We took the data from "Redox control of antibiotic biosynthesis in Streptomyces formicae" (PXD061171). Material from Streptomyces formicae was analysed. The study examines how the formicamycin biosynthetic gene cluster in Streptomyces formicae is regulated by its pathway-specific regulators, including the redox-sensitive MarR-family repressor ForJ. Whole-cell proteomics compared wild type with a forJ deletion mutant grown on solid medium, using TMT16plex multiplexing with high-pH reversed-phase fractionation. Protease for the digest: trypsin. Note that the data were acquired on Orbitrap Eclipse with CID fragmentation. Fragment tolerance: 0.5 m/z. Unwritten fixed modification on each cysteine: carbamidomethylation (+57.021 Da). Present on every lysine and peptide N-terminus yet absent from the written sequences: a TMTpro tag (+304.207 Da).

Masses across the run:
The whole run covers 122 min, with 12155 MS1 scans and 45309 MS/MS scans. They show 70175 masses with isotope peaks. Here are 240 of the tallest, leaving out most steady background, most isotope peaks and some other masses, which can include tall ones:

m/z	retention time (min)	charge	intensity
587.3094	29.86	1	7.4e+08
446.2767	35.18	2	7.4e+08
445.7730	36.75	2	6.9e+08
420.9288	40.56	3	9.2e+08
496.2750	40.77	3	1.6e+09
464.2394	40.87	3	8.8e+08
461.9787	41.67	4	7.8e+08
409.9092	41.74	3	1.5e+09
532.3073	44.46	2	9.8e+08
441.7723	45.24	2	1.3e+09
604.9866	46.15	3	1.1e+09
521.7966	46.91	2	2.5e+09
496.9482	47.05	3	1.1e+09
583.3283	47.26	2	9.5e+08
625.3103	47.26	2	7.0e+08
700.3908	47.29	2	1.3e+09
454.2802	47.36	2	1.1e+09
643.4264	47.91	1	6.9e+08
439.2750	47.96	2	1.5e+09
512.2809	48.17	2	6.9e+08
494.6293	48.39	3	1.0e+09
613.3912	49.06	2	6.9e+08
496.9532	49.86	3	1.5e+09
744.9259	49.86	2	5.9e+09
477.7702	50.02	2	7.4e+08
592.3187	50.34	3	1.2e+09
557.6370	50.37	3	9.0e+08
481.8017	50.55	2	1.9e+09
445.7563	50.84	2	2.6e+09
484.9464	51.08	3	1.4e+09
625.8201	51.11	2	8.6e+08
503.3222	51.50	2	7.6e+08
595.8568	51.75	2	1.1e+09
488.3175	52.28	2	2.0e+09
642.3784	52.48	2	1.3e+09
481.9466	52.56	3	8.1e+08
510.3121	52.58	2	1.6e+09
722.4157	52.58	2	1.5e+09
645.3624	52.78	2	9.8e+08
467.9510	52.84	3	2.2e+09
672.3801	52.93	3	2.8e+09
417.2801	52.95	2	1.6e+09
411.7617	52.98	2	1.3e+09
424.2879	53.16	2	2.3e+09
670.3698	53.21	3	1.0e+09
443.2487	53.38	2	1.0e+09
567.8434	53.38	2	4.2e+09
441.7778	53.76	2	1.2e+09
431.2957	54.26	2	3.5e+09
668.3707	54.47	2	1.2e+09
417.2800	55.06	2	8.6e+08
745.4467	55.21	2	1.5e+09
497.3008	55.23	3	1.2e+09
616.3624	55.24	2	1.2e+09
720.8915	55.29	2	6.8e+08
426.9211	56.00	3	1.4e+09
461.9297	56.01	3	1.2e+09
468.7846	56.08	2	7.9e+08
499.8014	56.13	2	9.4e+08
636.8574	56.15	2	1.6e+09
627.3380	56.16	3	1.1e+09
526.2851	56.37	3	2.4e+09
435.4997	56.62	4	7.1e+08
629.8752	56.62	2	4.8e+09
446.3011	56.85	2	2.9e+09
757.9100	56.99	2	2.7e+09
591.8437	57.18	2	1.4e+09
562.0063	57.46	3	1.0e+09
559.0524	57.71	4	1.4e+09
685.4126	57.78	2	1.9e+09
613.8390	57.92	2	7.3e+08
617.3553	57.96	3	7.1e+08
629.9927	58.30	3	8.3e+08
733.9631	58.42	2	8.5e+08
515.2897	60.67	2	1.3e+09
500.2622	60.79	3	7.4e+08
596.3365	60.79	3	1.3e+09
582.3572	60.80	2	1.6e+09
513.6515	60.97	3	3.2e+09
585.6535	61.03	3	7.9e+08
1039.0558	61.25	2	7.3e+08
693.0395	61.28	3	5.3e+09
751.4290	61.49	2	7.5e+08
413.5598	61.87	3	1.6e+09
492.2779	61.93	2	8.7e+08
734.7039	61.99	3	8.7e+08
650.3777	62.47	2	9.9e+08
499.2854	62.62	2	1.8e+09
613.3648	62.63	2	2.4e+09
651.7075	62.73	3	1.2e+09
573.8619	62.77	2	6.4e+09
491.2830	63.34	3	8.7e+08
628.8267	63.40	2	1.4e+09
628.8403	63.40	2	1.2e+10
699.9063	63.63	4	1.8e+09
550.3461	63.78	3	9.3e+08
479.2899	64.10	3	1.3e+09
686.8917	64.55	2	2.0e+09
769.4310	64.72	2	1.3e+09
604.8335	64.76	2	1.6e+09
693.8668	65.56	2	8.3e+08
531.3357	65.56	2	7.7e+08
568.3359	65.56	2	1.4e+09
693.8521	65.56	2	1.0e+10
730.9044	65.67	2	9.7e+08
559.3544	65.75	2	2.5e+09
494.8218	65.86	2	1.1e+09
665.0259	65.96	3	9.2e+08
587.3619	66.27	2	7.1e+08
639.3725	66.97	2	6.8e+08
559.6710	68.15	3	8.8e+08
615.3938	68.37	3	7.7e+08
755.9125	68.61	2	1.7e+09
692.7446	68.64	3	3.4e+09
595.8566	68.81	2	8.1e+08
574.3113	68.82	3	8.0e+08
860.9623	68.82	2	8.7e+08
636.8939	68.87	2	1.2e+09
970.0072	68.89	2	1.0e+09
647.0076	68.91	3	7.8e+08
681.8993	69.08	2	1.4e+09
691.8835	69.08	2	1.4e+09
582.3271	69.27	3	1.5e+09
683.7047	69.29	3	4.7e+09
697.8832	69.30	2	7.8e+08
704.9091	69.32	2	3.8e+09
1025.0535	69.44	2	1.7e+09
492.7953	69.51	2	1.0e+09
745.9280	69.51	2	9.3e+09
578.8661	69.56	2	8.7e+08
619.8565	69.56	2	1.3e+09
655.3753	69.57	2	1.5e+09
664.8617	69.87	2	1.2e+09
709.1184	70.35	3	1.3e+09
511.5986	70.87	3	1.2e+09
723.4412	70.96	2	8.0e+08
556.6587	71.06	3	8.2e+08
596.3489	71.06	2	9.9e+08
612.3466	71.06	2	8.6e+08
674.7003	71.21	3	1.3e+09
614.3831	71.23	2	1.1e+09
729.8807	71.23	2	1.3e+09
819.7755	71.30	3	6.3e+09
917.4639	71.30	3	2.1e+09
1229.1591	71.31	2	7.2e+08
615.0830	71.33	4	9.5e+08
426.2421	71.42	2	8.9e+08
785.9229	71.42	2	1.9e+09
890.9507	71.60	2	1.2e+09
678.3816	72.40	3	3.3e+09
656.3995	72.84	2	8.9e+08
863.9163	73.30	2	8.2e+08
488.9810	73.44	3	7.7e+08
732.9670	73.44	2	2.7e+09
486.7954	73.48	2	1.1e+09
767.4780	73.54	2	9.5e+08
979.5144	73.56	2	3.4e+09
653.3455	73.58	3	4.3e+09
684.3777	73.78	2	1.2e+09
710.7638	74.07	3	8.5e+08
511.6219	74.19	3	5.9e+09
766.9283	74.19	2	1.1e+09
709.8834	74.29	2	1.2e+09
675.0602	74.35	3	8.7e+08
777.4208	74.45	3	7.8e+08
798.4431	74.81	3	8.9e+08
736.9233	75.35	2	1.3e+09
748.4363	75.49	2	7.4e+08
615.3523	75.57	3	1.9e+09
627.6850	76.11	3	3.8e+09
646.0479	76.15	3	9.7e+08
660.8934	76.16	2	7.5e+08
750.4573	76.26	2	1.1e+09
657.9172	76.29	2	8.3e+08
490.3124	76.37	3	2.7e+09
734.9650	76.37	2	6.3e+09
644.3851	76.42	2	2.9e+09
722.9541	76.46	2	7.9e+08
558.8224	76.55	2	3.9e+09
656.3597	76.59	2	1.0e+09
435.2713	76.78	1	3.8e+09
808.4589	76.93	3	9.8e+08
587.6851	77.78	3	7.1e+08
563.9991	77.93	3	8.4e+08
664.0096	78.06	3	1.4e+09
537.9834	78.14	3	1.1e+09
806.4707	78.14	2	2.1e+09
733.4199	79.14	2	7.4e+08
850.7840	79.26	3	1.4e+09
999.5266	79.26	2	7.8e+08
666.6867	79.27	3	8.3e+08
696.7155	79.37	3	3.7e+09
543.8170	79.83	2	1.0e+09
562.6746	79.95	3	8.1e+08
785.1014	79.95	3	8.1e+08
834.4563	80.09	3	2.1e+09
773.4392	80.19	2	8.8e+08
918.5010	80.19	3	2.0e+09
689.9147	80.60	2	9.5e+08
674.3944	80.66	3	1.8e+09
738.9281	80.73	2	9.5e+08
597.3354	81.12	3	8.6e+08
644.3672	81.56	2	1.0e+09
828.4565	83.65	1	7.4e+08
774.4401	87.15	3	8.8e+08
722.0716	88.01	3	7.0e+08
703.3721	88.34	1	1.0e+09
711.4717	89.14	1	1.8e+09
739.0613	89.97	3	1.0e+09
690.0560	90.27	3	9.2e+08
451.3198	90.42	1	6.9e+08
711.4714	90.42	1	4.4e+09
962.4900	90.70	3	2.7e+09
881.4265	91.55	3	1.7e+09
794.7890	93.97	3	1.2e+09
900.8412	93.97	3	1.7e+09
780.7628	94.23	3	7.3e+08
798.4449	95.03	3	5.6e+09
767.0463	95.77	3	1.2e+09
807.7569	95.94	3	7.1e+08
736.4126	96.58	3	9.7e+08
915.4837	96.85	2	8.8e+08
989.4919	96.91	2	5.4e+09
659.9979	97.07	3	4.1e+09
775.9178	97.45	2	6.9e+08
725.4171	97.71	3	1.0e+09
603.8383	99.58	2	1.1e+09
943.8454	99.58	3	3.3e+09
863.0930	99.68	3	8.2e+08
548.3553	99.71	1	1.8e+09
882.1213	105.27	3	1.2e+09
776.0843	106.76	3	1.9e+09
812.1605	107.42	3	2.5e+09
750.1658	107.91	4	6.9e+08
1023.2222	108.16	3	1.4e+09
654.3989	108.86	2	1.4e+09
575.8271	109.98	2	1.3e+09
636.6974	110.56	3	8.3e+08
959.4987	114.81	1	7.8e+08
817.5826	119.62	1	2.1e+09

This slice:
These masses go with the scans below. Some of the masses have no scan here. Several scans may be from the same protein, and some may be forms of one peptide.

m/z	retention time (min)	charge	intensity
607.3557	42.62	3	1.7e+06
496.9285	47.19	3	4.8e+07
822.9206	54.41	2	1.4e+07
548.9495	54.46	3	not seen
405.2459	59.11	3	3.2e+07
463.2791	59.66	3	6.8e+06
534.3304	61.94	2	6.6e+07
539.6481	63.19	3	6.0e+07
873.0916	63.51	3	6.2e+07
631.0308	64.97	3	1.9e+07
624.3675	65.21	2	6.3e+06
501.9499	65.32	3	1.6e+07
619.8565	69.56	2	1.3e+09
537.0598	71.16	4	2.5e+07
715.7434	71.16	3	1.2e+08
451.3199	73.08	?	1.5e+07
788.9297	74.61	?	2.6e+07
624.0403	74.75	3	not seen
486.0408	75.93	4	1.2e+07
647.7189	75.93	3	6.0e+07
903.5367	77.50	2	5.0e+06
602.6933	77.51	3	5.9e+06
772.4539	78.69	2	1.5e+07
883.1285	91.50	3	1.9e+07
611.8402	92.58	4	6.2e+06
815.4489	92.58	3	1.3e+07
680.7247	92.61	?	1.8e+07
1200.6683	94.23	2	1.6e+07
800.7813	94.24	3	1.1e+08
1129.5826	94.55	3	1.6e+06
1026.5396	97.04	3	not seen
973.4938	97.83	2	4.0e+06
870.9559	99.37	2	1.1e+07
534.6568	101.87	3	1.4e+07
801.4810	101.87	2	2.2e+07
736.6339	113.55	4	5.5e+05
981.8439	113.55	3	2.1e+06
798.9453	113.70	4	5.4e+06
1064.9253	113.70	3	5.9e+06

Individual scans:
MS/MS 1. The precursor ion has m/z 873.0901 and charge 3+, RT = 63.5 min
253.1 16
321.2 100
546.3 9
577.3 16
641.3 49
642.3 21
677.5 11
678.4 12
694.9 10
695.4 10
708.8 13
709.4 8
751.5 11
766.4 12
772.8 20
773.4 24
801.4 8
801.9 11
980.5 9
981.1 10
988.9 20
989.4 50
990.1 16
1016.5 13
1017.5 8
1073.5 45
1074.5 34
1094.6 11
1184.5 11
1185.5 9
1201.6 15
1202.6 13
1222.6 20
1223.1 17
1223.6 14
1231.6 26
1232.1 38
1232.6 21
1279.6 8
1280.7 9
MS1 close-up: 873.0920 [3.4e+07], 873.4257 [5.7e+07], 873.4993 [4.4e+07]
Match: SSSAENLTQGHQGPYDYGFVR
Match confidence: fairly confident
Protein: Protein TolB (KY5_5698, A0A291QGS9)
Interpreted peaks: 321.2 -> y5^2 | 641.3 -> y5 | 642.3 -> y5 isotope | 708.8 -> b11^2 | 766.4 -> b5 | 773.4 -> b12^2 | 801.9 -> b13^2 | 989.4 -> b16^2 | 1016.5 -> y8 | 1073.5 -> y9 | 1074.5 -> y9 isotope | 1094.6 -> b8 | 1184.5 -> y10-17 | 1185.5 -> y10-17 isotope | 1201.6 -> y10 | 1202.6 -> y10 isotope | 1222.6 -> b9 or b20^2 | 1279.6 -> b10

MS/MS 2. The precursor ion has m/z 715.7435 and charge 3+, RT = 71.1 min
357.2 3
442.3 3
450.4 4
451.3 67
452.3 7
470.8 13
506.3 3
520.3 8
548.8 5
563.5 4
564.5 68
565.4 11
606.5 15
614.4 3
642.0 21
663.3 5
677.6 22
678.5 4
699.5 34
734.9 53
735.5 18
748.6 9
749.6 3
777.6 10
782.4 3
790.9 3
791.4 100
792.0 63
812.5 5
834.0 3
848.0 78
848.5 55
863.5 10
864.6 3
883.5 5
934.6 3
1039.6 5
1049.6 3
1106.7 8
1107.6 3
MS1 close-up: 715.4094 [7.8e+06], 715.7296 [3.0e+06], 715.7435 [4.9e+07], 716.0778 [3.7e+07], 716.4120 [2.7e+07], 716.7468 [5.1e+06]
Match: GHDVVAGVGDADALIK
Match confidence: confident
Protein: Putative two-component system response regulator (KY5_4745c, A0A291QE78)
Interpreted peaks: 357.2 -> b4^2 | 442.3 -> b6^2 | 451.3 -> y1 | 452.3 -> y1 isotope | 470.8 -> b7^2 | 520.3 -> b8^2 | 548.8 -> b9^2 | 564.5 -> y2 | 565.4 -> y2 isotope | 606.5 -> b10^2 | 614.4 -> b3 | 642.0 -> b11^2 | 677.6 -> y3 | 678.5 -> y3 isotope | 699.5 -> b12^2 | 734.9 -> b13^2 | 748.6 -> y4 | 749.6 -> y4 isotope | 782.4 -> b14-18^2 | 791.4 -> b14^2 | 812.5 -> b5 | 848.0 -> b15^2 | 863.5 -> y5 | 864.6 -> y5 isotope | 883.5 -> b6 | 934.6 -> y6 | 1039.6 -> b8 | 1049.6 -> y7 | 1106.7 -> y8 | 1107.6 -> y8 isotope

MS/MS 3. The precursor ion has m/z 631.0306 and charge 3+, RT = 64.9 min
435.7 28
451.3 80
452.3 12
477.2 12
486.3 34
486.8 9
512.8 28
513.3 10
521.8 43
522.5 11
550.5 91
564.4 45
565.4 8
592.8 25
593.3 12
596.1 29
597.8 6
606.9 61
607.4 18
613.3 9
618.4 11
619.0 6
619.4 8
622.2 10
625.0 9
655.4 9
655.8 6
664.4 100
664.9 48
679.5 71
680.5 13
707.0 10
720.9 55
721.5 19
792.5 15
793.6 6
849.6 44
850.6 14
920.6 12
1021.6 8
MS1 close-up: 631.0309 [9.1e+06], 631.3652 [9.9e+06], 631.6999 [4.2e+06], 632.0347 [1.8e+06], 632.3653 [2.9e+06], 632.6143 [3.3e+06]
Match: unidentified

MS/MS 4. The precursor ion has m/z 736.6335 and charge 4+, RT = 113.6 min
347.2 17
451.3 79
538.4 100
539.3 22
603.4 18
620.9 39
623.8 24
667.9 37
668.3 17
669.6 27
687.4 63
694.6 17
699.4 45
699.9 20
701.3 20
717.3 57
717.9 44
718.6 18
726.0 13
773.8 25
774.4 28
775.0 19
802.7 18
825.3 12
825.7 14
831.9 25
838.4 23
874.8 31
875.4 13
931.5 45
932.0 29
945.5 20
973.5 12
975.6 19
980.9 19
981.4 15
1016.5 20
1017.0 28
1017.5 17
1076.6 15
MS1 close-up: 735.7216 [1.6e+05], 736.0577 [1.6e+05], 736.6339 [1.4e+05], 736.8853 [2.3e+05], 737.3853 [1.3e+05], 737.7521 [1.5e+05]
Match: LEPDDAMEEVLEDAVAFAGVSK
Match confidence: fairly confident
Protein: Iron-sulfur cluster assembly scaffold protein for SUF system, SufE2 (KY5_1841c, A0A291Q568)
Interpreted peaks: 451.3 -> y1 | 538.4 -> y2 | 539.3 -> y2 isotope | 667.9 -> b9^2 | 694.6 -> y4 | 699.4 -> y11^2 | 773.8 -> b11^2 | 838.4 -> b12^2 | 931.5 -> b14^2 | 945.5 -> b6 | 980.9 -> b15^2 | 1017.0 -> b16^2 | 1076.6 -> b7

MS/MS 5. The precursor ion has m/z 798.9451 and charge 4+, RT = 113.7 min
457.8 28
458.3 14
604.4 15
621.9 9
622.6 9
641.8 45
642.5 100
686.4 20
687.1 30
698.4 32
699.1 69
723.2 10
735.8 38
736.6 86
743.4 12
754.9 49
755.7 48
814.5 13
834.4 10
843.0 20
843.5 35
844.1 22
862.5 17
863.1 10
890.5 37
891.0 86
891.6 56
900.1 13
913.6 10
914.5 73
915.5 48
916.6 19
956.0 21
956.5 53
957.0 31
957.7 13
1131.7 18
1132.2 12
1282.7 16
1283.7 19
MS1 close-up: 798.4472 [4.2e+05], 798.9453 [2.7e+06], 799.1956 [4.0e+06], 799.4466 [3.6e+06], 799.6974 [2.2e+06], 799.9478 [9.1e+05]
Match: LGEPLVEAEEVLTILPGTLPEEELAAR
Match confidence: fairly confident
Protein: Cobalt-precorrin-2 C20-methyltransferase / Cobalt-precorrin-3b C17-methyltransferase (KY5_6084, A0A291QHM2)
Interpreted peaks: 604.4 -> b3 | 621.9 -> b9^2 | 641.8 -> y12^2 | 686.4 -> b10^2 | 698.4 -> y13^2 | 754.9 -> y14^2 | 814.5 -> b5 | 843.0 -> b13^2 | 890.5 -> b14-18^2 | 913.6 -> b6 | 914.5 -> y8 | 915.5 -> y8 isotope | 956.5 -> b15^2 | 1282.7 -> y12

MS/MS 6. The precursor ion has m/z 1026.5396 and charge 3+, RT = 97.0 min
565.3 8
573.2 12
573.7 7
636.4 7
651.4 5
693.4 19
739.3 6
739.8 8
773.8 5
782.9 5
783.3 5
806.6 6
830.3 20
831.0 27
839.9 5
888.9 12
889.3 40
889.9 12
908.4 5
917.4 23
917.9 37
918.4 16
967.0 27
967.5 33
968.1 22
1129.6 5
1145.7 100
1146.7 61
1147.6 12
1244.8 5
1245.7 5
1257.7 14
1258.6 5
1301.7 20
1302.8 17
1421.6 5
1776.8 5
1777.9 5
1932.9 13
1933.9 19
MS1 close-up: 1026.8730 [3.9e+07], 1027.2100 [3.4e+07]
Match: NYDGSWTEYGSLVGVPIELGANK
Match confidence: fairly confident
Protein: Sulfurtransferase (KY5_3789c, A0A291QBE7)
Interpreted peaks: 573.2 -> y8^2 | 636.4 -> y3 | 651.4 -> y10^2 | 693.4 -> y4 | 739.3 -> b10^2 | 773.8 -> b11-18^2 | 782.9 -> b11^2 | 806.6 -> y5 | 830.3 -> b12-18^2 | 889.3 -> b13^2 | 908.4 -> b14-18^2 | 917.9 -> b14^2 | 967.5 -> b15^2 | 1145.7 -> y8 | 1146.7 -> y8 isotope | 1244.8 -> y9 | 1245.7 -> y9 isotope | 1301.7 -> y10 | 1302.8 -> y10 isotope | 1776.8 -> b13 | 1777.9 -> b13 isotope | 1932.9 -> b15 | 1933.9 -> b15 isotope

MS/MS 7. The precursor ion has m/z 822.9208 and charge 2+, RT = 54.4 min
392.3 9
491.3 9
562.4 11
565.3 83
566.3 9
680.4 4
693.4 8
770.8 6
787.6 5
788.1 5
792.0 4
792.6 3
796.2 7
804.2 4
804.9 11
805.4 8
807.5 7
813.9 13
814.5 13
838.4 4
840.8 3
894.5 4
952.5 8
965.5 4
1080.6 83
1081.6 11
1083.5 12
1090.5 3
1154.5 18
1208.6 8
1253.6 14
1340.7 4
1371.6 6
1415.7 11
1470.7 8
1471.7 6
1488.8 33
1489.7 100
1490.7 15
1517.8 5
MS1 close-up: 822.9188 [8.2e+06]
Match: SVAMNSADGAYVR
Match confidence: confident
Protein: Protein TolB (KY5_5698, A0A291QGS9)
Interpreted peaks: 392.3 -> b1 | 491.3 -> b2 | 562.4 -> b3 | 565.3 -> y5 | 566.3 -> y5 isotope | 680.4 -> y6 | 693.4 -> b4 | 807.5 -> b5 | 813.9 -> prec-18^2 | 838.4 -> y8 | 894.5 -> b6 | 952.5 -> y9 | 965.5 -> b7 | 1080.6 -> b8 | 1081.6 -> b8 isotope | 1083.5 -> y10 | 1154.5 -> y11 | 1208.6 -> b10 | 1253.6 -> y12 | 1371.6 -> b11 | 1470.7 -> b12 | 1471.7 -> b12 isotope

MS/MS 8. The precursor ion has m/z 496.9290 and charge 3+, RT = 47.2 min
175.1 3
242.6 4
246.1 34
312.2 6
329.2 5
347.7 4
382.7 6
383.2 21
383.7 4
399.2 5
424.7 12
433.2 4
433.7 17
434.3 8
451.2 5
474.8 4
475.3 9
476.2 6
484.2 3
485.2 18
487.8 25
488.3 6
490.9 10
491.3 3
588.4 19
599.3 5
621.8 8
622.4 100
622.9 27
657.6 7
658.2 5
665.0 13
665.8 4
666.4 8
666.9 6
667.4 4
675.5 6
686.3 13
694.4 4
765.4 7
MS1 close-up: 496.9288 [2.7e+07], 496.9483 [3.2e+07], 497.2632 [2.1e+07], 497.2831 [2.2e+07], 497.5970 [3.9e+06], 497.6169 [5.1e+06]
Match: LGLSQSDGDHR
Match confidence: confident
Protein: Putative two-component system response regulator (KY5_4745c, A0A291QE78)
Interpreted peaks: 175.1 -> y1 | 242.6 -> y4^2 | 312.2 -> y2 | 451.2 -> y8^2 | 475.3 -> b2 | 484.2 -> y4 | 490.9 -> prec-18^3 | 588.4 -> b3 | 599.3 -> y5 | 675.5 -> b4 | 686.3 -> y6

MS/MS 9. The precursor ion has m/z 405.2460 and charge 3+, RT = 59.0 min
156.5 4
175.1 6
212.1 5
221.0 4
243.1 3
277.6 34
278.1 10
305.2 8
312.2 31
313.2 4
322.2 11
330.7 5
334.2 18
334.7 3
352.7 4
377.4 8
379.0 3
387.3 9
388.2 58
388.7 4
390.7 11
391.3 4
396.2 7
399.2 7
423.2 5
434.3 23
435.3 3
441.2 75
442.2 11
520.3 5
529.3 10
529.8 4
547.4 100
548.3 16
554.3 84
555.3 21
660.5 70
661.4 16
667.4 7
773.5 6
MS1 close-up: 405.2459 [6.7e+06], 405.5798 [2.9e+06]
Match: ELLLEHR
Match confidence: confident
Protein: Cobalt-precorrin-2 C20-methyltransferase / Cobalt-precorrin-3b C17-methyltransferase (KY5_6084, A0A291QHM2)
Interpreted peaks: 175.1 -> y1 | 277.6 -> y4^2 | 312.2 -> y2 | 334.2 -> y5^2 | 387.3 -> b4^2 | 390.7 -> y6^2 | 423.2 -> y3-18 | 434.3 -> b1 | 435.3 -> b1 isotope | 441.2 -> y3 | 442.2 -> y3 isotope | 520.3 -> b6^2 | 529.3 -> b2-18 | 547.4 -> b2 | 548.3 -> b2 isotope | 554.3 -> y4 | 555.3 -> y4 isotope | 660.5 -> b3 | 661.4 -> b3 isotope | 667.4 -> y5 | 773.5 -> b4

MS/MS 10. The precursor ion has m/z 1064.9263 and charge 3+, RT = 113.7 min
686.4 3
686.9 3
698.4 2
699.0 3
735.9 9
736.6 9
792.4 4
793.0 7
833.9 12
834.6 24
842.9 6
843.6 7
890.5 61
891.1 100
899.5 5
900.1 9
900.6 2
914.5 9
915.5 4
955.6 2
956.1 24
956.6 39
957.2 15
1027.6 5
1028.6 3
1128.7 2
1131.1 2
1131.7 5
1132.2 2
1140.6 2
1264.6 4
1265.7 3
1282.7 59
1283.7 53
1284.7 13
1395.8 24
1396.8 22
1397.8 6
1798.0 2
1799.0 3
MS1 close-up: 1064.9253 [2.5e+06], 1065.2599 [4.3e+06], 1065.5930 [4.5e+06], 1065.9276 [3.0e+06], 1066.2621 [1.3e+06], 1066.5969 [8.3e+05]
Same neutral mass as scan 5, in a different charge state and at about the same time. The peaks in common include scan 5's b13^2, b15^2, y8, y12 and y13^2.
Match: LGEPLVEAEEVLTILPGTLPEEELAAR
Match confidence: tentative
Protein: Cobalt-precorrin-2 C20-methyltransferase / Cobalt-precorrin-3b C17-methyltransferase (KY5_6084, A0A291QHM2), if the peptide is right
Interpreted peaks: 698.4 -> y13^2 | 735.9 -> b11^2 | 833.9 -> b13-18^2 | 842.9 -> b13^2 | 890.5 -> b14-18^2 | 899.5 -> b14^2 | 914.5 -> y8 | 915.5 -> y8 isotope | 956.1 -> b15^2 | 1027.6 -> y9 | 1028.6 -> y9 isotope | 1128.7 -> y10 | 1131.1 -> b19-18^2 | 1264.6 -> y12-18 | 1282.7 -> y12 | 1283.7 -> y12 isotope | 1395.8 -> y13 | 1396.8 -> y13 isotope | 1798.0 -> b14 | 1799.0 -> b14 isotope

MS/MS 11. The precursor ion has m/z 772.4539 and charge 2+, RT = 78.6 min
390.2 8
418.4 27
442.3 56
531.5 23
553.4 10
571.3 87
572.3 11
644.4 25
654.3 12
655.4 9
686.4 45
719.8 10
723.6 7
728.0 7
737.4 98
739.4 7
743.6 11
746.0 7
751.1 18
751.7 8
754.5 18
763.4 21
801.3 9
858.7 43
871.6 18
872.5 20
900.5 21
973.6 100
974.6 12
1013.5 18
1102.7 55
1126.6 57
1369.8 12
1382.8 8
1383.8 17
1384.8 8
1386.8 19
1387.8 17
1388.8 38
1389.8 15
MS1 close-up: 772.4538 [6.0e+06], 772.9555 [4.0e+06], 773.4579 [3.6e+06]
Match: ILIVDDEPAVR
Match confidence: confident
Protein: Two-component system response regulator (KY5_3797, A0A291QBI1)
Interpreted peaks: 390.2 -> a1 | 418.4 -> b1 | 442.3 -> y4 | 531.5 -> b2 | 553.4 -> y5-18 | 571.3 -> y5 | 572.3 -> y5 isotope | 644.4 -> b3 | 686.4 -> y6 | 743.6 -> b4 | 763.4 -> prec-18^2 | 801.3 -> y7 | 858.7 -> b5 | 900.5 -> y8 | 973.6 -> b6 | 974.6 -> b6 isotope | 1013.5 -> y9 | 1102.7 -> b7 | 1126.6 -> y10 | 1369.8 -> b10

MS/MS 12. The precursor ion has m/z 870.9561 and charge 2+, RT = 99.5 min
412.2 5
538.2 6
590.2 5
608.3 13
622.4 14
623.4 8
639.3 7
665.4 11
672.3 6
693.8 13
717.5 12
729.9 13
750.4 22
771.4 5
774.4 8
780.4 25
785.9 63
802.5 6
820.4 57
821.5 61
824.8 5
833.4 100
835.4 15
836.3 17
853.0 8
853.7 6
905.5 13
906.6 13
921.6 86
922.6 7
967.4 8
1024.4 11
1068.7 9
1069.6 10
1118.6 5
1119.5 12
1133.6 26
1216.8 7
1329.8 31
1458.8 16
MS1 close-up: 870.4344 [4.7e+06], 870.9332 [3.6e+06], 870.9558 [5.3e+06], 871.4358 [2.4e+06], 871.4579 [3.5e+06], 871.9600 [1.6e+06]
Match: ALDLGFPDPVETY
Match confidence: confident
Protein: RNA helicase (KY5_5274c, A0A291QFB0)
Interpreted peaks: 412.2 -> y3 | 590.2 -> y5-18 | 608.3 -> y5 | 717.5 -> b4 | 774.4 -> b5 | 802.5 -> y7-18 | 820.4 -> y7 | 921.6 -> b6 | 922.6 -> b6 isotope | 967.4 -> y8 | 1024.4 -> y9 | 1119.5 -> y10-18 | 1133.6 -> b8 | 1329.8 -> b10 | 1458.8 -> b11

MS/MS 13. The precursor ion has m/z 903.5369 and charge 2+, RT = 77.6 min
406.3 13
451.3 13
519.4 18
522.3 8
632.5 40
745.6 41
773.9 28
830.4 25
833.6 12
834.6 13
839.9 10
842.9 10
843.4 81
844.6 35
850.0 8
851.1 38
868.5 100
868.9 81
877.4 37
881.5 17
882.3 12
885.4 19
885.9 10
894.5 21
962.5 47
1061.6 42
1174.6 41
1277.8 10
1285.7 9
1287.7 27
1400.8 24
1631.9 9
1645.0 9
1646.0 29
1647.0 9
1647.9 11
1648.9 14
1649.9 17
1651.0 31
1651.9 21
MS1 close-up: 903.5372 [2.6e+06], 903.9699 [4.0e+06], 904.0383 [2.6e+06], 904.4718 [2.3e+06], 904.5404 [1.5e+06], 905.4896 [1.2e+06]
Match: TLLIVGSSQTEVVR
Match confidence: fairly confident
Protein: Cobalt-precorrin-2 C20-methyltransferase / Cobalt-precorrin-3b C17-methyltransferase (KY5_6084, A0A291QHM2)
Interpreted peaks: 406.3 -> b1 | 519.4 -> b2 | 522.3 -> y10-18^2 | 632.5 -> b3 | 745.6 -> b4 | 894.5 -> prec-18^2 | 962.5 -> y9 | 1061.6 -> y10 | 1174.6 -> y11 | 1287.7 -> y12 | 1400.8 -> y13 | 1631.9 -> b13

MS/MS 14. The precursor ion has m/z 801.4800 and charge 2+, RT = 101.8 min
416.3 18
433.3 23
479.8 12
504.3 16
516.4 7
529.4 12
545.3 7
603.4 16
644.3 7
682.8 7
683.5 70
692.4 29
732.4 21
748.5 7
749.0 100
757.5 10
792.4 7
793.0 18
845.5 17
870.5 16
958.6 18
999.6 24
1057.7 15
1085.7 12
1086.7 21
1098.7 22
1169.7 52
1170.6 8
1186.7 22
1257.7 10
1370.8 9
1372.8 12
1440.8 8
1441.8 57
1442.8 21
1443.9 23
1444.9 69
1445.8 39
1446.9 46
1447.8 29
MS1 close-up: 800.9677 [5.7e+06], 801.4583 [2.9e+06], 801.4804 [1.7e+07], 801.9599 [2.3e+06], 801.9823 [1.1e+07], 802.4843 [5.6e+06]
Match: QAVELLVEAIGR
Match confidence: confident
Protein: site-specific DNA-methyltransferase (adenine-specific) (KY5_6035, A0A291QHY2)
Interpreted peaks: 416.3 -> y4 | 433.3 -> b1 | 504.3 -> b2 | 545.3 -> y5 | 603.4 -> b3 | 644.3 -> y6 | 732.4 -> b4 | 757.5 -> y7 | 792.4 -> prec-18^2 | 845.5 -> b5 | 870.5 -> y8 | 958.6 -> b6 | 999.6 -> y9 | 1057.7 -> b7 | 1098.7 -> y10 | 1169.7 -> y11 | 1170.6 -> y11 isotope | 1186.7 -> b8 | 1257.7 -> b9 | 1370.8 -> b10

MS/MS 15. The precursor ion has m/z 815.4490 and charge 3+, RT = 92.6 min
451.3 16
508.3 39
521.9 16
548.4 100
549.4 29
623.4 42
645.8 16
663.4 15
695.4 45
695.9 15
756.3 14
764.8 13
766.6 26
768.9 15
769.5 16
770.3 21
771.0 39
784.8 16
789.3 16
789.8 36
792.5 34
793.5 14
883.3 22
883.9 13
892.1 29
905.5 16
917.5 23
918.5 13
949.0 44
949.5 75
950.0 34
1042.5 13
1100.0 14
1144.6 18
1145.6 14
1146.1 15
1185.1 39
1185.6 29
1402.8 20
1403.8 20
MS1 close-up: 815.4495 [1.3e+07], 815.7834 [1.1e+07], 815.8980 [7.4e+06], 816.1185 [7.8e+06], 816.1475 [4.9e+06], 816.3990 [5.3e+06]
Match: VLVDADWVEAHIEDPK
Match confidence: fairly confident
Protein: Sulfurtransferase (KY5_3789c, A0A291QBE7)
Interpreted peaks: 451.3 -> y1 | 521.9 -> y6^2 | 548.4 -> y2 | 549.4 -> y2 isotope | 663.4 -> y3 | 764.8 -> y10^2 | 770.3 -> b11^2 | 792.5 -> y4 | 793.5 -> y4 isotope | 905.5 -> y5 | 917.5 -> b6 | 918.5 -> b6 isotope | 949.0 -> b14^2 | 1042.5 -> y6 | 1402.8 -> b10 | 1403.8 -> b10 isotope

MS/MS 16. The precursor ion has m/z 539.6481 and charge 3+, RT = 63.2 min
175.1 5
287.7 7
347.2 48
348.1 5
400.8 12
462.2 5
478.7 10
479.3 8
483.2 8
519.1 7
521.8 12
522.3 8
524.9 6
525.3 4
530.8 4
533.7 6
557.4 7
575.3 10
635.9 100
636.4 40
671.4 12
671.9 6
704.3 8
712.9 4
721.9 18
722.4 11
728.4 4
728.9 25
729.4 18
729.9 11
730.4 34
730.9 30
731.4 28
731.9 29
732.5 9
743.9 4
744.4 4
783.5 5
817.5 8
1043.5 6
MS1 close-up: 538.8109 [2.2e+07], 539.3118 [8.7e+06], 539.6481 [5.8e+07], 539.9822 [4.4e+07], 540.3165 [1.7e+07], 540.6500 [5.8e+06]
Match: LRPEIEIDATR
Match confidence: confident
Protein: Uncharacterized protein Q1 colocalized with Q (KY5_6201c, A0A291QHM5)
Interpreted peaks: 175.1 -> y1 | 287.7 -> b2^2 | 347.2 -> y3 | 462.2 -> y4 | 521.8 -> b6^2 | 533.7 -> prec-18^3 | 557.4 -> b2-17 | 575.3 -> y5 | 635.9 -> b8^2 | 671.4 -> b3 or b9^2 | 704.3 -> y6 | 712.9 -> b10-18^2 | 721.9 -> b10^2 | 783.5 -> b4-17 | 817.5 -> y7 | 1043.5 -> y9

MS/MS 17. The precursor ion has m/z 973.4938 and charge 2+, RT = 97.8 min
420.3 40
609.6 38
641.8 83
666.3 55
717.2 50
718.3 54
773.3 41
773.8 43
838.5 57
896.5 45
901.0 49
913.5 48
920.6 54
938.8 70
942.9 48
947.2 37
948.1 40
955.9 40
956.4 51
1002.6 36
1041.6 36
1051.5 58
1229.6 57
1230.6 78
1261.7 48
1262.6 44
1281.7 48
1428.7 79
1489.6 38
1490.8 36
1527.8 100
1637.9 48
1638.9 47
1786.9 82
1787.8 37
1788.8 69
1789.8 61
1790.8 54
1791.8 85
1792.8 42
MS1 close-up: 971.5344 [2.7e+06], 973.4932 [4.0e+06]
Match: DVFTEWFPANPYR
Match confidence: fairly confident
Protein: HTH araC/xylS-type domain-containing protein (KY5_7434c, A0A291QLL3)
Interpreted peaks: 420.3 -> b1 | 666.3 -> b3 | 717.2 -> y6 | 896.5 -> b5 | 1229.6 -> b7

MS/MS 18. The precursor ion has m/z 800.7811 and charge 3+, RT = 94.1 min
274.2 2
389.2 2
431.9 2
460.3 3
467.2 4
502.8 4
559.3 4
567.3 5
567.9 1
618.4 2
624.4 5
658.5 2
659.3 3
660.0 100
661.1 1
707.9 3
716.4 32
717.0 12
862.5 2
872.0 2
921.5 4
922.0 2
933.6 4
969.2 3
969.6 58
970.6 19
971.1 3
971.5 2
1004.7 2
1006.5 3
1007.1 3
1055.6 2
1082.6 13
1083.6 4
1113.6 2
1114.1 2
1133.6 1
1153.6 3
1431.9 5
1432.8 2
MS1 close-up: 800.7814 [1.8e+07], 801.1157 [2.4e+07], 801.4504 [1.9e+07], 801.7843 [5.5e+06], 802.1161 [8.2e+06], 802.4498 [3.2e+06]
Match: TITELAAENALPDVVVADVR
Match confidence: confident
Protein: Putative two-component system response regulator (KY5_4745c, A0A291QE78)
Interpreted peaks: 274.2 -> y2 | 389.2 -> y3 | 460.3 -> y4 | 502.8 -> b7^2 | 559.3 -> y5 | 567.3 -> b8^2 | 624.4 -> b9^2 | 658.5 -> y6 | 660.0 -> b10^2 | 716.4 -> b11^2 | 862.5 -> b5 | 872.0 -> b14^2 | 921.5 -> b15^2 | 933.6 -> b6 | 969.6 -> y9 | 970.6 -> y9 isotope | 971.1 -> b16^2 | 1004.7 -> b7 | 1006.5 -> b17^2 | 1082.6 -> y10 | 1083.6 -> y10 isotope | 1153.6 -> y11 | 1431.9 -> b11 | 1432.8 -> b11 isotope

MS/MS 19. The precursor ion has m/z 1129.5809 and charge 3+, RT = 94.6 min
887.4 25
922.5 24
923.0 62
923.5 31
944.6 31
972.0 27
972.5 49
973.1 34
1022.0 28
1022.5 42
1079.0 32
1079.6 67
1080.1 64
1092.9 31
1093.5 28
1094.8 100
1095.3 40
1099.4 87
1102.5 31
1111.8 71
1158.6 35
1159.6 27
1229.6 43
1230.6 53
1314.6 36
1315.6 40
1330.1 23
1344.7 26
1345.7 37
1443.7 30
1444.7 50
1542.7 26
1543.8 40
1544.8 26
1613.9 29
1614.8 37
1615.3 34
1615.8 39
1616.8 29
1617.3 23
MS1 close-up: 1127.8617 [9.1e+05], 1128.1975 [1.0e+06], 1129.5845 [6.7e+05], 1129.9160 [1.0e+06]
Match: EQN(deam)QLSFAAVTAAHAVVDAGGEGEVAAAELR
Match confidence: doubtful
Alternatives: EQNQLSFAAVTAAHAVVDAGGEGEVAAAELR as its M+1 isotope [doubtful]; EQ(deam)NQLSFAAVTAAHAVVDAGGEGEVAAAELR [doubtful]; EQNQ(deam)LSFAAVTAAHAVVDAGGEGEVAAAELR [doubtful]
Protein: site-specific DNA-methyltransferase (adenine-specific) (KY5_6035, A0A291QHY2), if the peptide is right
Interpreted peaks under the best match: 887.4 -> b14^2 | 923.0 -> b15^2 | 972.5 -> b16^2 | 1022.0 -> b17^2 | 1079.6 -> b18^2 | 1158.6 -> y12 | 1159.6 -> y12 isotope | 1229.6 -> y13 | 1330.1 -> b24^2 | 1344.7 -> y14 | 1443.7 -> y15 | 1542.7 -> y16 | 1613.9 -> y17

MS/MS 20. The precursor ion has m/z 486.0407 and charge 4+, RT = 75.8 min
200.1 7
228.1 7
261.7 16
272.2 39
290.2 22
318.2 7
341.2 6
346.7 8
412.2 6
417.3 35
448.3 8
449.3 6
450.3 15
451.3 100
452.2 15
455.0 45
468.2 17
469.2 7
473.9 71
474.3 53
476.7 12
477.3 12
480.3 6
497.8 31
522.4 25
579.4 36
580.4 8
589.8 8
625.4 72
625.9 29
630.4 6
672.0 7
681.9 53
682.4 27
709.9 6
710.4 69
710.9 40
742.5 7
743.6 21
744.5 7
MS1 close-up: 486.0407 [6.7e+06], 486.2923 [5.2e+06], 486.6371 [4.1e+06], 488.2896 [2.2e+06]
Match: AFRDDVVAAIGAK
Match confidence: confident
Protein: Sulfurtransferase (KY5_3789c, A0A291QBE7)
Interpreted peaks: 261.7 -> y2^2 | 290.2 -> y3^2 | 346.7 -> y4^2 | 451.3 -> y1 | 452.2 -> y1 isotope | 473.9 -> y11^3 | 522.4 -> y2 | 579.4 -> y3 | 580.4 -> y3 isotope | 589.8 -> b8^2 | 625.4 -> b9^2 | 681.9 -> b10^2 | 709.9 -> y11^2

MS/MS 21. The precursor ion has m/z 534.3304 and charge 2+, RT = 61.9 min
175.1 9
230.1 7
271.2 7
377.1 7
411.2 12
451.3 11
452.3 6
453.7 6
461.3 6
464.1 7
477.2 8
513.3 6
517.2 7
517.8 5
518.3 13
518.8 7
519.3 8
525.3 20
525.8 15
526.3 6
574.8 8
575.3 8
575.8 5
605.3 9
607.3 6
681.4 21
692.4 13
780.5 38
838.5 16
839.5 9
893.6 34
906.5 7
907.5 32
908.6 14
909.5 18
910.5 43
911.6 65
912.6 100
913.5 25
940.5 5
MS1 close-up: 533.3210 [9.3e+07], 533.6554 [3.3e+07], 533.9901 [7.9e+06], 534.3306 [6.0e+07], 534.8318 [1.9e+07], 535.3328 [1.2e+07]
Match: GVGYVLR
Match confidence: confident
Protein: Two-component system response regulator (KY5_3797, A0A291QBI1)
Interpreted peaks: 175.1 -> y1 | 271.2 -> y2-17 | 461.3 -> b2 | 518.3 -> b3 | 525.3 -> prec-18^2 | 607.3 -> y5 | 681.4 -> b4 | 780.5 -> b5 | 893.6 -> b6

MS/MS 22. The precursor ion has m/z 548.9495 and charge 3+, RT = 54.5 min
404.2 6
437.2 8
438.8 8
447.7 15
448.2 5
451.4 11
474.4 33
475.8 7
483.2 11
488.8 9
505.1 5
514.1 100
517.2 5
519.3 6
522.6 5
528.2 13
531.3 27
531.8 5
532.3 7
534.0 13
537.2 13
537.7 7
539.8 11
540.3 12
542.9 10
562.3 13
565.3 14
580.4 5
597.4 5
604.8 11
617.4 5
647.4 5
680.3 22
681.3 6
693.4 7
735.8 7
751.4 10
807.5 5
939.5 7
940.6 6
The same neutral mass as scan 7, in a different charge state and at about the same time. The peaks in common include scan 7's b3, b4, b5, y5 and y6.
Match: SVAMNSADGAYVR
Match confidence: confident
Protein: Protein TolB (KY5_5698, A0A291QGS9)
Interpreted peaks: 437.2 -> y3 | 438.8 -> b6-18^2 | 447.7 -> b6^2 | 474.4 -> b7-18^2 | 483.2 -> b7^2 | 531.8 -> b8-18^2 | 562.3 -> b3 | 565.3 -> y5 | 604.8 -> b10^2 | 680.3 -> y6 | 681.3 -> y6 isotope | 693.4 -> b4 | 735.8 -> b12^2 | 751.4 -> y7 | 807.5 -> b5

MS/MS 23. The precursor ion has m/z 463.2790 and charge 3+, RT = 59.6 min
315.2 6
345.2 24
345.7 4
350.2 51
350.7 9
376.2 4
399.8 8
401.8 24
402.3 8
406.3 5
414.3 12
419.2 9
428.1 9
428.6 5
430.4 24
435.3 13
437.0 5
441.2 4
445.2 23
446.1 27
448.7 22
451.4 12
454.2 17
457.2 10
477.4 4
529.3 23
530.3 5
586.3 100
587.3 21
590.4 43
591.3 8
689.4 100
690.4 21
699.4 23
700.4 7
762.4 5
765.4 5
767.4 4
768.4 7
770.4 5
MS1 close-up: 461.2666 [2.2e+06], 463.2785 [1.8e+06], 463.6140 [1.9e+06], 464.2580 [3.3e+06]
Match: GIDIVVGTPGR
Match confidence: doubtful
Alternatives: GIDVIVGTPGR [doubtful]
The peaks leave doubt about the order of one residue pair.
Protein: RNA helicase (KY5_5274c, A0A291QFB0), if the peptide is right
Interpreted peaks under the best match: 399.8 -> y8^2 | 401.8 -> b5^2 | 430.4 -> y4 | 451.4 -> b6^2 | 586.3 -> y6 | 587.3 -> y6 isotope | 590.4 -> b3 | 591.3 -> b3 isotope

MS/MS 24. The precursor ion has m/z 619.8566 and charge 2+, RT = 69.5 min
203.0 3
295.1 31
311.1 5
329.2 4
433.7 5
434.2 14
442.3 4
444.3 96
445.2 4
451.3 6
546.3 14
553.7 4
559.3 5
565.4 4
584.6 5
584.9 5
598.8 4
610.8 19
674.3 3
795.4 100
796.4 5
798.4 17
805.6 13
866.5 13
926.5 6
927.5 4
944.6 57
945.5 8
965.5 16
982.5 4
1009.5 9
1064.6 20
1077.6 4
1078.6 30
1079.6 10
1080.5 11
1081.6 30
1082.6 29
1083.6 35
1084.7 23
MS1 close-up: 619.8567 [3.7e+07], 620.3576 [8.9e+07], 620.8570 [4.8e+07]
Match: EFVDAVVR
Match confidence: confident
Protein: Putative two-component system response regulator (KY5_4745c, A0A291QE78)
Interpreted peaks: 434.2 -> b1 | 444.3 -> y4 | 445.2 -> y4 isotope | 559.3 -> y5 | 610.8 -> prec-18^2 | 795.4 -> b4 | 796.4 -> b4 isotope | 805.6 -> y7 | 866.5 -> b5 | 965.5 -> b6 | 1064.6 -> b7

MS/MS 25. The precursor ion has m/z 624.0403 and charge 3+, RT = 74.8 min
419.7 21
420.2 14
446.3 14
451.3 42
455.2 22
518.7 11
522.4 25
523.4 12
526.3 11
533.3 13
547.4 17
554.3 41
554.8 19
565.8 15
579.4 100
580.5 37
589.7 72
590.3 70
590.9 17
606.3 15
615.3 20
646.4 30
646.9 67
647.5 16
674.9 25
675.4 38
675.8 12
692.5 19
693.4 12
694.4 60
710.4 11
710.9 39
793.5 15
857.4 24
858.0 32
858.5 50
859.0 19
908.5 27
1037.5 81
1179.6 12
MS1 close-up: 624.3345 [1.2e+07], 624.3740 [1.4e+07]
Compared with scan 20, this peptide measures about 71.03 Da lighter. Shared peaks include that scan's y1, y2 and y3. Shifted by that mass, divided by the ion's charge: that scan's b8^2 to 554.3 (b7^2 here), b9^2 to 589.7 (b8^2 here), b10^2 to 646.4 (b9^2 here).
Match: FRDDVVAAIGAK
Match confidence: confident
Protein: Sulfurtransferase (KY5_3789c, A0A291QBE7)
Interpreted peaks: 419.7 -> b4^2 | 451.3 -> y1 | 518.7 -> b6^2 | 522.4 -> y2 | 554.3 -> b7^2 | 579.4 -> y3 | 589.7 -> b8^2 | 646.4 -> b9^2 | 675.4 -> b10^2 | 692.5 -> y4 | 710.4 -> b11^2 or y11^2

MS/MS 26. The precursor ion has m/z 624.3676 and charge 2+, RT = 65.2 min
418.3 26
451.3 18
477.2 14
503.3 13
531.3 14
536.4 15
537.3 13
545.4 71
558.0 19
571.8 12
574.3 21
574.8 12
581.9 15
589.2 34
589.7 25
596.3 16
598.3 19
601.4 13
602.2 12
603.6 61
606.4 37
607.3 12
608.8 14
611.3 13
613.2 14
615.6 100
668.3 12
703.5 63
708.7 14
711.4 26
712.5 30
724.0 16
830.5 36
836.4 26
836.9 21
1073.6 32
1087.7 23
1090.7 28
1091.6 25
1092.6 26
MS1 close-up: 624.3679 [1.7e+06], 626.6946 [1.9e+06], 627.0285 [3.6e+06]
Match: LIGDGVVDR
Match confidence: fairly confident
Protein: Probable bifunctional transcriptional activator/DNA repair enzyme AlkA (KY5_6766, A0A291QJY6)
Interpreted peaks: 418.3 -> b1 | 531.3 -> b2 | 545.4 -> y5 | 615.6 -> prec-18^2 | 703.5 -> b4 | 830.5 -> y8 | 1073.6 -> b8

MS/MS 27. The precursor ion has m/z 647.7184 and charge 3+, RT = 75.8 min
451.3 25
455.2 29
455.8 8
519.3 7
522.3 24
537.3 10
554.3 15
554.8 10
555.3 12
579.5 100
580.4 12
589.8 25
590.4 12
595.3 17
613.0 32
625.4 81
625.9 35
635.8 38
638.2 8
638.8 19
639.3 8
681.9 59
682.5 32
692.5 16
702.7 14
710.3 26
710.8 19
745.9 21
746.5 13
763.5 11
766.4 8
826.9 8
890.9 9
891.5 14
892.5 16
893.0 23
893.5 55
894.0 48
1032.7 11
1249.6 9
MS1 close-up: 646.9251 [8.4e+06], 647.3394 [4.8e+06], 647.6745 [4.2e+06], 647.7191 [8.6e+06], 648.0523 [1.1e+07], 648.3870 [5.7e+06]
The same neutral mass as scan 20, at another charge and at about the same time. The peaks in common include that scan's b8^2, b9^2, b10^2, y1, y2 and y3.
Match: AFRDDVVAAIGAK
Match confidence: confident
Protein: Sulfurtransferase (KY5_3789c, A0A291QBE7)
Interpreted peaks: 451.3 -> y1 | 455.2 -> b5^2 | 522.3 -> y2 | 554.3 -> b7^2 | 579.5 -> y3 | 580.4 -> y3 isotope | 589.8 -> b8^2 | 625.4 -> b9^2 | 681.9 -> b10^2 | 692.5 -> y4 | 710.8 -> b11^2 | 745.9 -> b12^2 | 763.5 -> y5 | 766.4 -> a4 | 891.5 -> b5-18 | 892.5 -> b5-17 | 1032.7 -> y8 | 1249.6 -> b9

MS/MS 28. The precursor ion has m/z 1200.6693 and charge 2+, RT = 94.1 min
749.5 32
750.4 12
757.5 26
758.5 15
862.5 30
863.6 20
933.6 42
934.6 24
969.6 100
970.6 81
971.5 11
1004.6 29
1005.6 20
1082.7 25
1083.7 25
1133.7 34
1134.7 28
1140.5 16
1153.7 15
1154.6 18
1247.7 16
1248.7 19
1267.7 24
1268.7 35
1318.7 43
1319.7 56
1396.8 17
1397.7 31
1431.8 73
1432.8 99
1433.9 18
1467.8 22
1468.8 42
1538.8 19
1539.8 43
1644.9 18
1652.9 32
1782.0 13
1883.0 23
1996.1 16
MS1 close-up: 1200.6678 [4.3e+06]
The same neutral mass as scan 18, at another charge and at about the same time. The peaks in common include scan 18's b5, b6, b7, b11, y9, y10 and y11.
Match: TITELAAENALPDVVVADVR
Match confidence: fairly confident
Protein: Putative two-component system response regulator (KY5_4745c, A0A291QE78)
Interpreted peaks: 749.5 -> b4 | 750.4 -> b4 isotope | 757.5 -> y7 | 758.5 -> y7 isotope | 862.5 -> b5 | 863.6 -> b5 isotope | 933.6 -> b6 | 934.6 -> b6 isotope | 969.6 -> y9 | 1004.6 -> b7 | 1005.6 -> b7 isotope | 1082.7 -> y10 | 1133.7 -> b8 | 1134.7 -> b8 isotope | 1153.7 -> y11 | 1247.7 -> b9 | 1267.7 -> y12 | 1318.7 -> b10 | 1396.8 -> y13 | 1431.8 -> b11 | 1467.8 -> y14 | 1538.8 -> y15

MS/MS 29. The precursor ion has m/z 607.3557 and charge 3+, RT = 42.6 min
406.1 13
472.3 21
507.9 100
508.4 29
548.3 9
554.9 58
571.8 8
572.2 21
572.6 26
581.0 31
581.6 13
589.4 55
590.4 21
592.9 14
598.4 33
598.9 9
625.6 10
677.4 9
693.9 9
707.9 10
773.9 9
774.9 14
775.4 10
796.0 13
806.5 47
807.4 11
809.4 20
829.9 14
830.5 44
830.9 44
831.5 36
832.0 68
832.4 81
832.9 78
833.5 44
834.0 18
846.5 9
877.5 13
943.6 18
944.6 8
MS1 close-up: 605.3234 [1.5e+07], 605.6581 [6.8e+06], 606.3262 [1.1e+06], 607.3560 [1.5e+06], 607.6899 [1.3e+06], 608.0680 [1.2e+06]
Match: TAEAEAPAAKPR
Match confidence: confident
Protein: RNA helicase (KY5_5274c, A0A291QFB0)
Interpreted peaks: 406.1 -> b1 | 472.3 -> y6^2 or y11^3 | 507.9 -> y7^2 | 572.6 -> y8^2 | 677.4 -> b4 | 707.9 -> y11^2 | 774.9 -> b10^2 | 806.5 -> b5 | 807.4 -> b5 isotope | 846.5 -> y5 | 877.5 -> b6 | 943.6 -> y6 | 944.6 -> y6 isotope

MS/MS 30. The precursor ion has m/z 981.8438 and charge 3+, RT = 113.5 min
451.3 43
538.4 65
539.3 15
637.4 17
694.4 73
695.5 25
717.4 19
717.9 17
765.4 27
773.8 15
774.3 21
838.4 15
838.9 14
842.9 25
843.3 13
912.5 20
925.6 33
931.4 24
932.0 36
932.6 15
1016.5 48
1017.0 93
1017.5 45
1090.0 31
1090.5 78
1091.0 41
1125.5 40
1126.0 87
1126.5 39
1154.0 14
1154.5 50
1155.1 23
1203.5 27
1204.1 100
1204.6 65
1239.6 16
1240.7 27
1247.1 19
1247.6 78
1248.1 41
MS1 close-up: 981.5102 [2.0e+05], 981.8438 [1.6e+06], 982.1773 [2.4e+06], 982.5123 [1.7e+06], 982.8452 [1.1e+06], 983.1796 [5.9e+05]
The same neutral mass as scan 4, at another charge and at about the same time. Recurring here: scan 4's b12^2, b14^2, b16^2, y1, y2 and y4.
Match: LEPDDAMEEVLEDAVAFAGVSK
Match confidence: fairly confident
Protein: Iron-sulfur cluster assembly scaffold protein for SUF system, SufE2 (KY5_1841c, A0A291Q568)
Interpreted peaks: 451.3 -> y1 | 538.4 -> y2 | 539.3 -> y2 isotope | 637.4 -> y3 | 694.4 -> y4 | 695.5 -> y4 isotope | 717.4 -> b10^2 | 765.4 -> y5 | 774.3 -> b11^2 | 838.4 -> b12^2 | 912.5 -> y6 | 931.4 -> b14^2 | 1017.0 -> b16^2 | 1090.5 -> b17^2 | 1125.5 -> b18^2 | 1154.5 -> b19^2 | 1204.1 -> b20^2 | 1247.6 -> b21^2

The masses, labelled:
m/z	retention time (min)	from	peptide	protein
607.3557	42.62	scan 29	TAEAEAPAAKPR	RNA helicase (A0A291QFB0)
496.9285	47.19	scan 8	LGLSQSDGDHR	Putative two-component system response regulator (A0A291QE78)
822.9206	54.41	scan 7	SVAMNSADGAYVR	Protein TolB (A0A291QGS9)
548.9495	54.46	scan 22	SVAMNSADGAYVR	Protein TolB (A0A291QGS9)
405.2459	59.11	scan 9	ELLLEHR	Cobalt-precorrin-2 C20-methyltransferase / Cobalt-precorrin-3b C17-methyltransferase (A0A291QHM2)
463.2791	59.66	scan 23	GIDIVVGTPGR (only a guess)	RNA helicase (A0A291QFB0), if the peptide is right
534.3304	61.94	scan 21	GVGYVLR	Two-component system response regulator (A0A291QBI1)
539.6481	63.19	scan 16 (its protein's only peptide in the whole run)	LRPEIEIDATR	Uncharacterized protein Q1 colocalized with Q (A0A291QHM5) (rests on one peptide)
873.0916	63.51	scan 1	SSSAENLTQGHQGPYDYGFVR	Protein TolB (A0A291QGS9)
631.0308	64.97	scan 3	unknown	-
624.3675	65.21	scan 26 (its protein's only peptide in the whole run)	LIGDGVVDR	Probable bifunctional transcriptional activator/DNA repair enzyme AlkA (A0A291QJY6) (rests on one peptide)
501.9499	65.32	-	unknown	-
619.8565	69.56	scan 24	EFVDAVVR	Putative two-component system response regulator (A0A291QE78)
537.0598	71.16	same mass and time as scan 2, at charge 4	GHDVVAGVGDADALIK	Putative two-component system response regulator (A0A291QE78)
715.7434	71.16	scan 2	GHDVVAGVGDADALIK	Putative two-component system response regulator (A0A291QE78)
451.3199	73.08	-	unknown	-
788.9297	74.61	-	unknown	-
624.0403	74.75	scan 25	FRDDVVAAIGAK	Sulfurtransferase (A0A291QBE7)
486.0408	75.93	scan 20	AFRDDVVAAIGAK	Sulfurtransferase (A0A291QBE7)
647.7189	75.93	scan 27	AFRDDVVAAIGAK	Sulfurtransferase (A0A291QBE7)
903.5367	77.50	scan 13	TLLIVGSSQTEVVR	Cobalt-precorrin-2 C20-methyltransferase / Cobalt-precorrin-3b C17-methyltransferase (A0A291QHM2)
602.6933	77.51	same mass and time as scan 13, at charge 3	TLLIVGSSQTEVVR	Cobalt-precorrin-2 C20-methyltransferase / Cobalt-precorrin-3b C17-methyltransferase (A0A291QHM2)
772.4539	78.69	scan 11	ILIVDDEPAVR	Two-component system response regulator (A0A291QBI1)
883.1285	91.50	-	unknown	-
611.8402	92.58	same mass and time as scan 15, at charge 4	VLVDADWVEAHIEDPK	Sulfurtransferase (A0A291QBE7)
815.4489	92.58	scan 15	VLVDADWVEAHIEDPK	Sulfurtransferase (A0A291QBE7)
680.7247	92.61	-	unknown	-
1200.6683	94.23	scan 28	TITELAAENALPDVVVADVR	Putative two-component system response regulator (A0A291QE78)
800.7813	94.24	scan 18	TITELAAENALPDVVVADVR	Putative two-component system response regulator (A0A291QE78)
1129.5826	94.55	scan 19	EQN(deam)QLSFAAVTAAHAVVDAGGEGEVAAAELR (only a guess)	site-specific DNA-methyltransferase (adenine-specific) (A0A291QHY2), if the peptide is right
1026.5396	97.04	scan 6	NYDGSWTEYGSLVGVPIELGANK	Sulfurtransferase (A0A291QBE7)
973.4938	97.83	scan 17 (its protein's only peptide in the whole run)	DVFTEWFPANPYR	HTH araC/xylS-type domain-containing protein (A0A291QLL3) (rests on one peptide)
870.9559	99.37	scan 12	ALDLGFPDPVETY	RNA helicase (A0A291QFB0)
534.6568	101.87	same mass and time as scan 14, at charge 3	QAVELLVEAIGR	site-specific DNA-methyltransferase (adenine-specific) (A0A291QHY2)
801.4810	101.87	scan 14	QAVELLVEAIGR	site-specific DNA-methyltransferase (adenine-specific) (A0A291QHY2)
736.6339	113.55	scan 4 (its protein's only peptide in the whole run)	LEPDDAMEEVLEDAVAFAGVSK	Iron-sulfur cluster assembly scaffold protein for SUF system, SufE2 (A0A291Q568) (rests on one peptide)
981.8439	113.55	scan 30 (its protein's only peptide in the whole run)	LEPDDAMEEVLEDAVAFAGVSK	Iron-sulfur cluster assembly scaffold protein for SUF system, SufE2 (A0A291Q568) (rests on one peptide)
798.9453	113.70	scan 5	LGEPLVEAEEVLTILPGTLPEEELAAR	Cobalt-precorrin-2 C20-methyltransferase / Cobalt-precorrin-3b C17-methyltransferase (A0A291QHM2)
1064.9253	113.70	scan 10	LGEPLVEAEEVLTILPGTLPEEELAAR (uncertain)	Cobalt-precorrin-2 C20-methyltransferase / Cobalt-precorrin-3b C17-methyltransferase (A0A291QHM2), if the peptide is right

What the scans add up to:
- Scans 1, 7 and 22: 2 peptides of Protein TolB (KY5_5698, A0A291QGS9). These scans cover residues 81-101 and 262-274 of its 364 residues.
- Scans 2, 8, 18, 24 and 28: 4 peptides of Putative two-component system response regulator (KY5_4745c, A0A291QE78). These scans cover residues 24-59, 120-127 and 198-208 of its 219 residues.
- Scans 5, 9 and 13: 3 peptides of Cobalt-precorrin-2 C20-methyltransferase / Cobalt-precorrin-3b C17-methyltransferase (KY5_6084, A0A291QHM2). These scans cover residues 168-194, 455-461 and 497-510 of its 527 residues. Scan 10 may belong here too.
- Scans 6, 15, 20, 25 and 27: 4 peptides of Sulfurtransferase (KY5_3789c, A0A291QBE7). These scans cover residues 6-21, 148-160 and 259-281 of its 281 residues.
- Scans 11 and 21: 2 peptides of Two-component system response regulator (KY5_3797, A0A291QBI1). These scans cover residues 17-27 and 236-242 of its 245 residues.
- Scans 12 and 29: 2 peptides of RNA helicase (KY5_5274c, A0A291QFB0). These scans cover residues 344-356 and 636-647 of its 747 residues. Scan 23 may belong here too.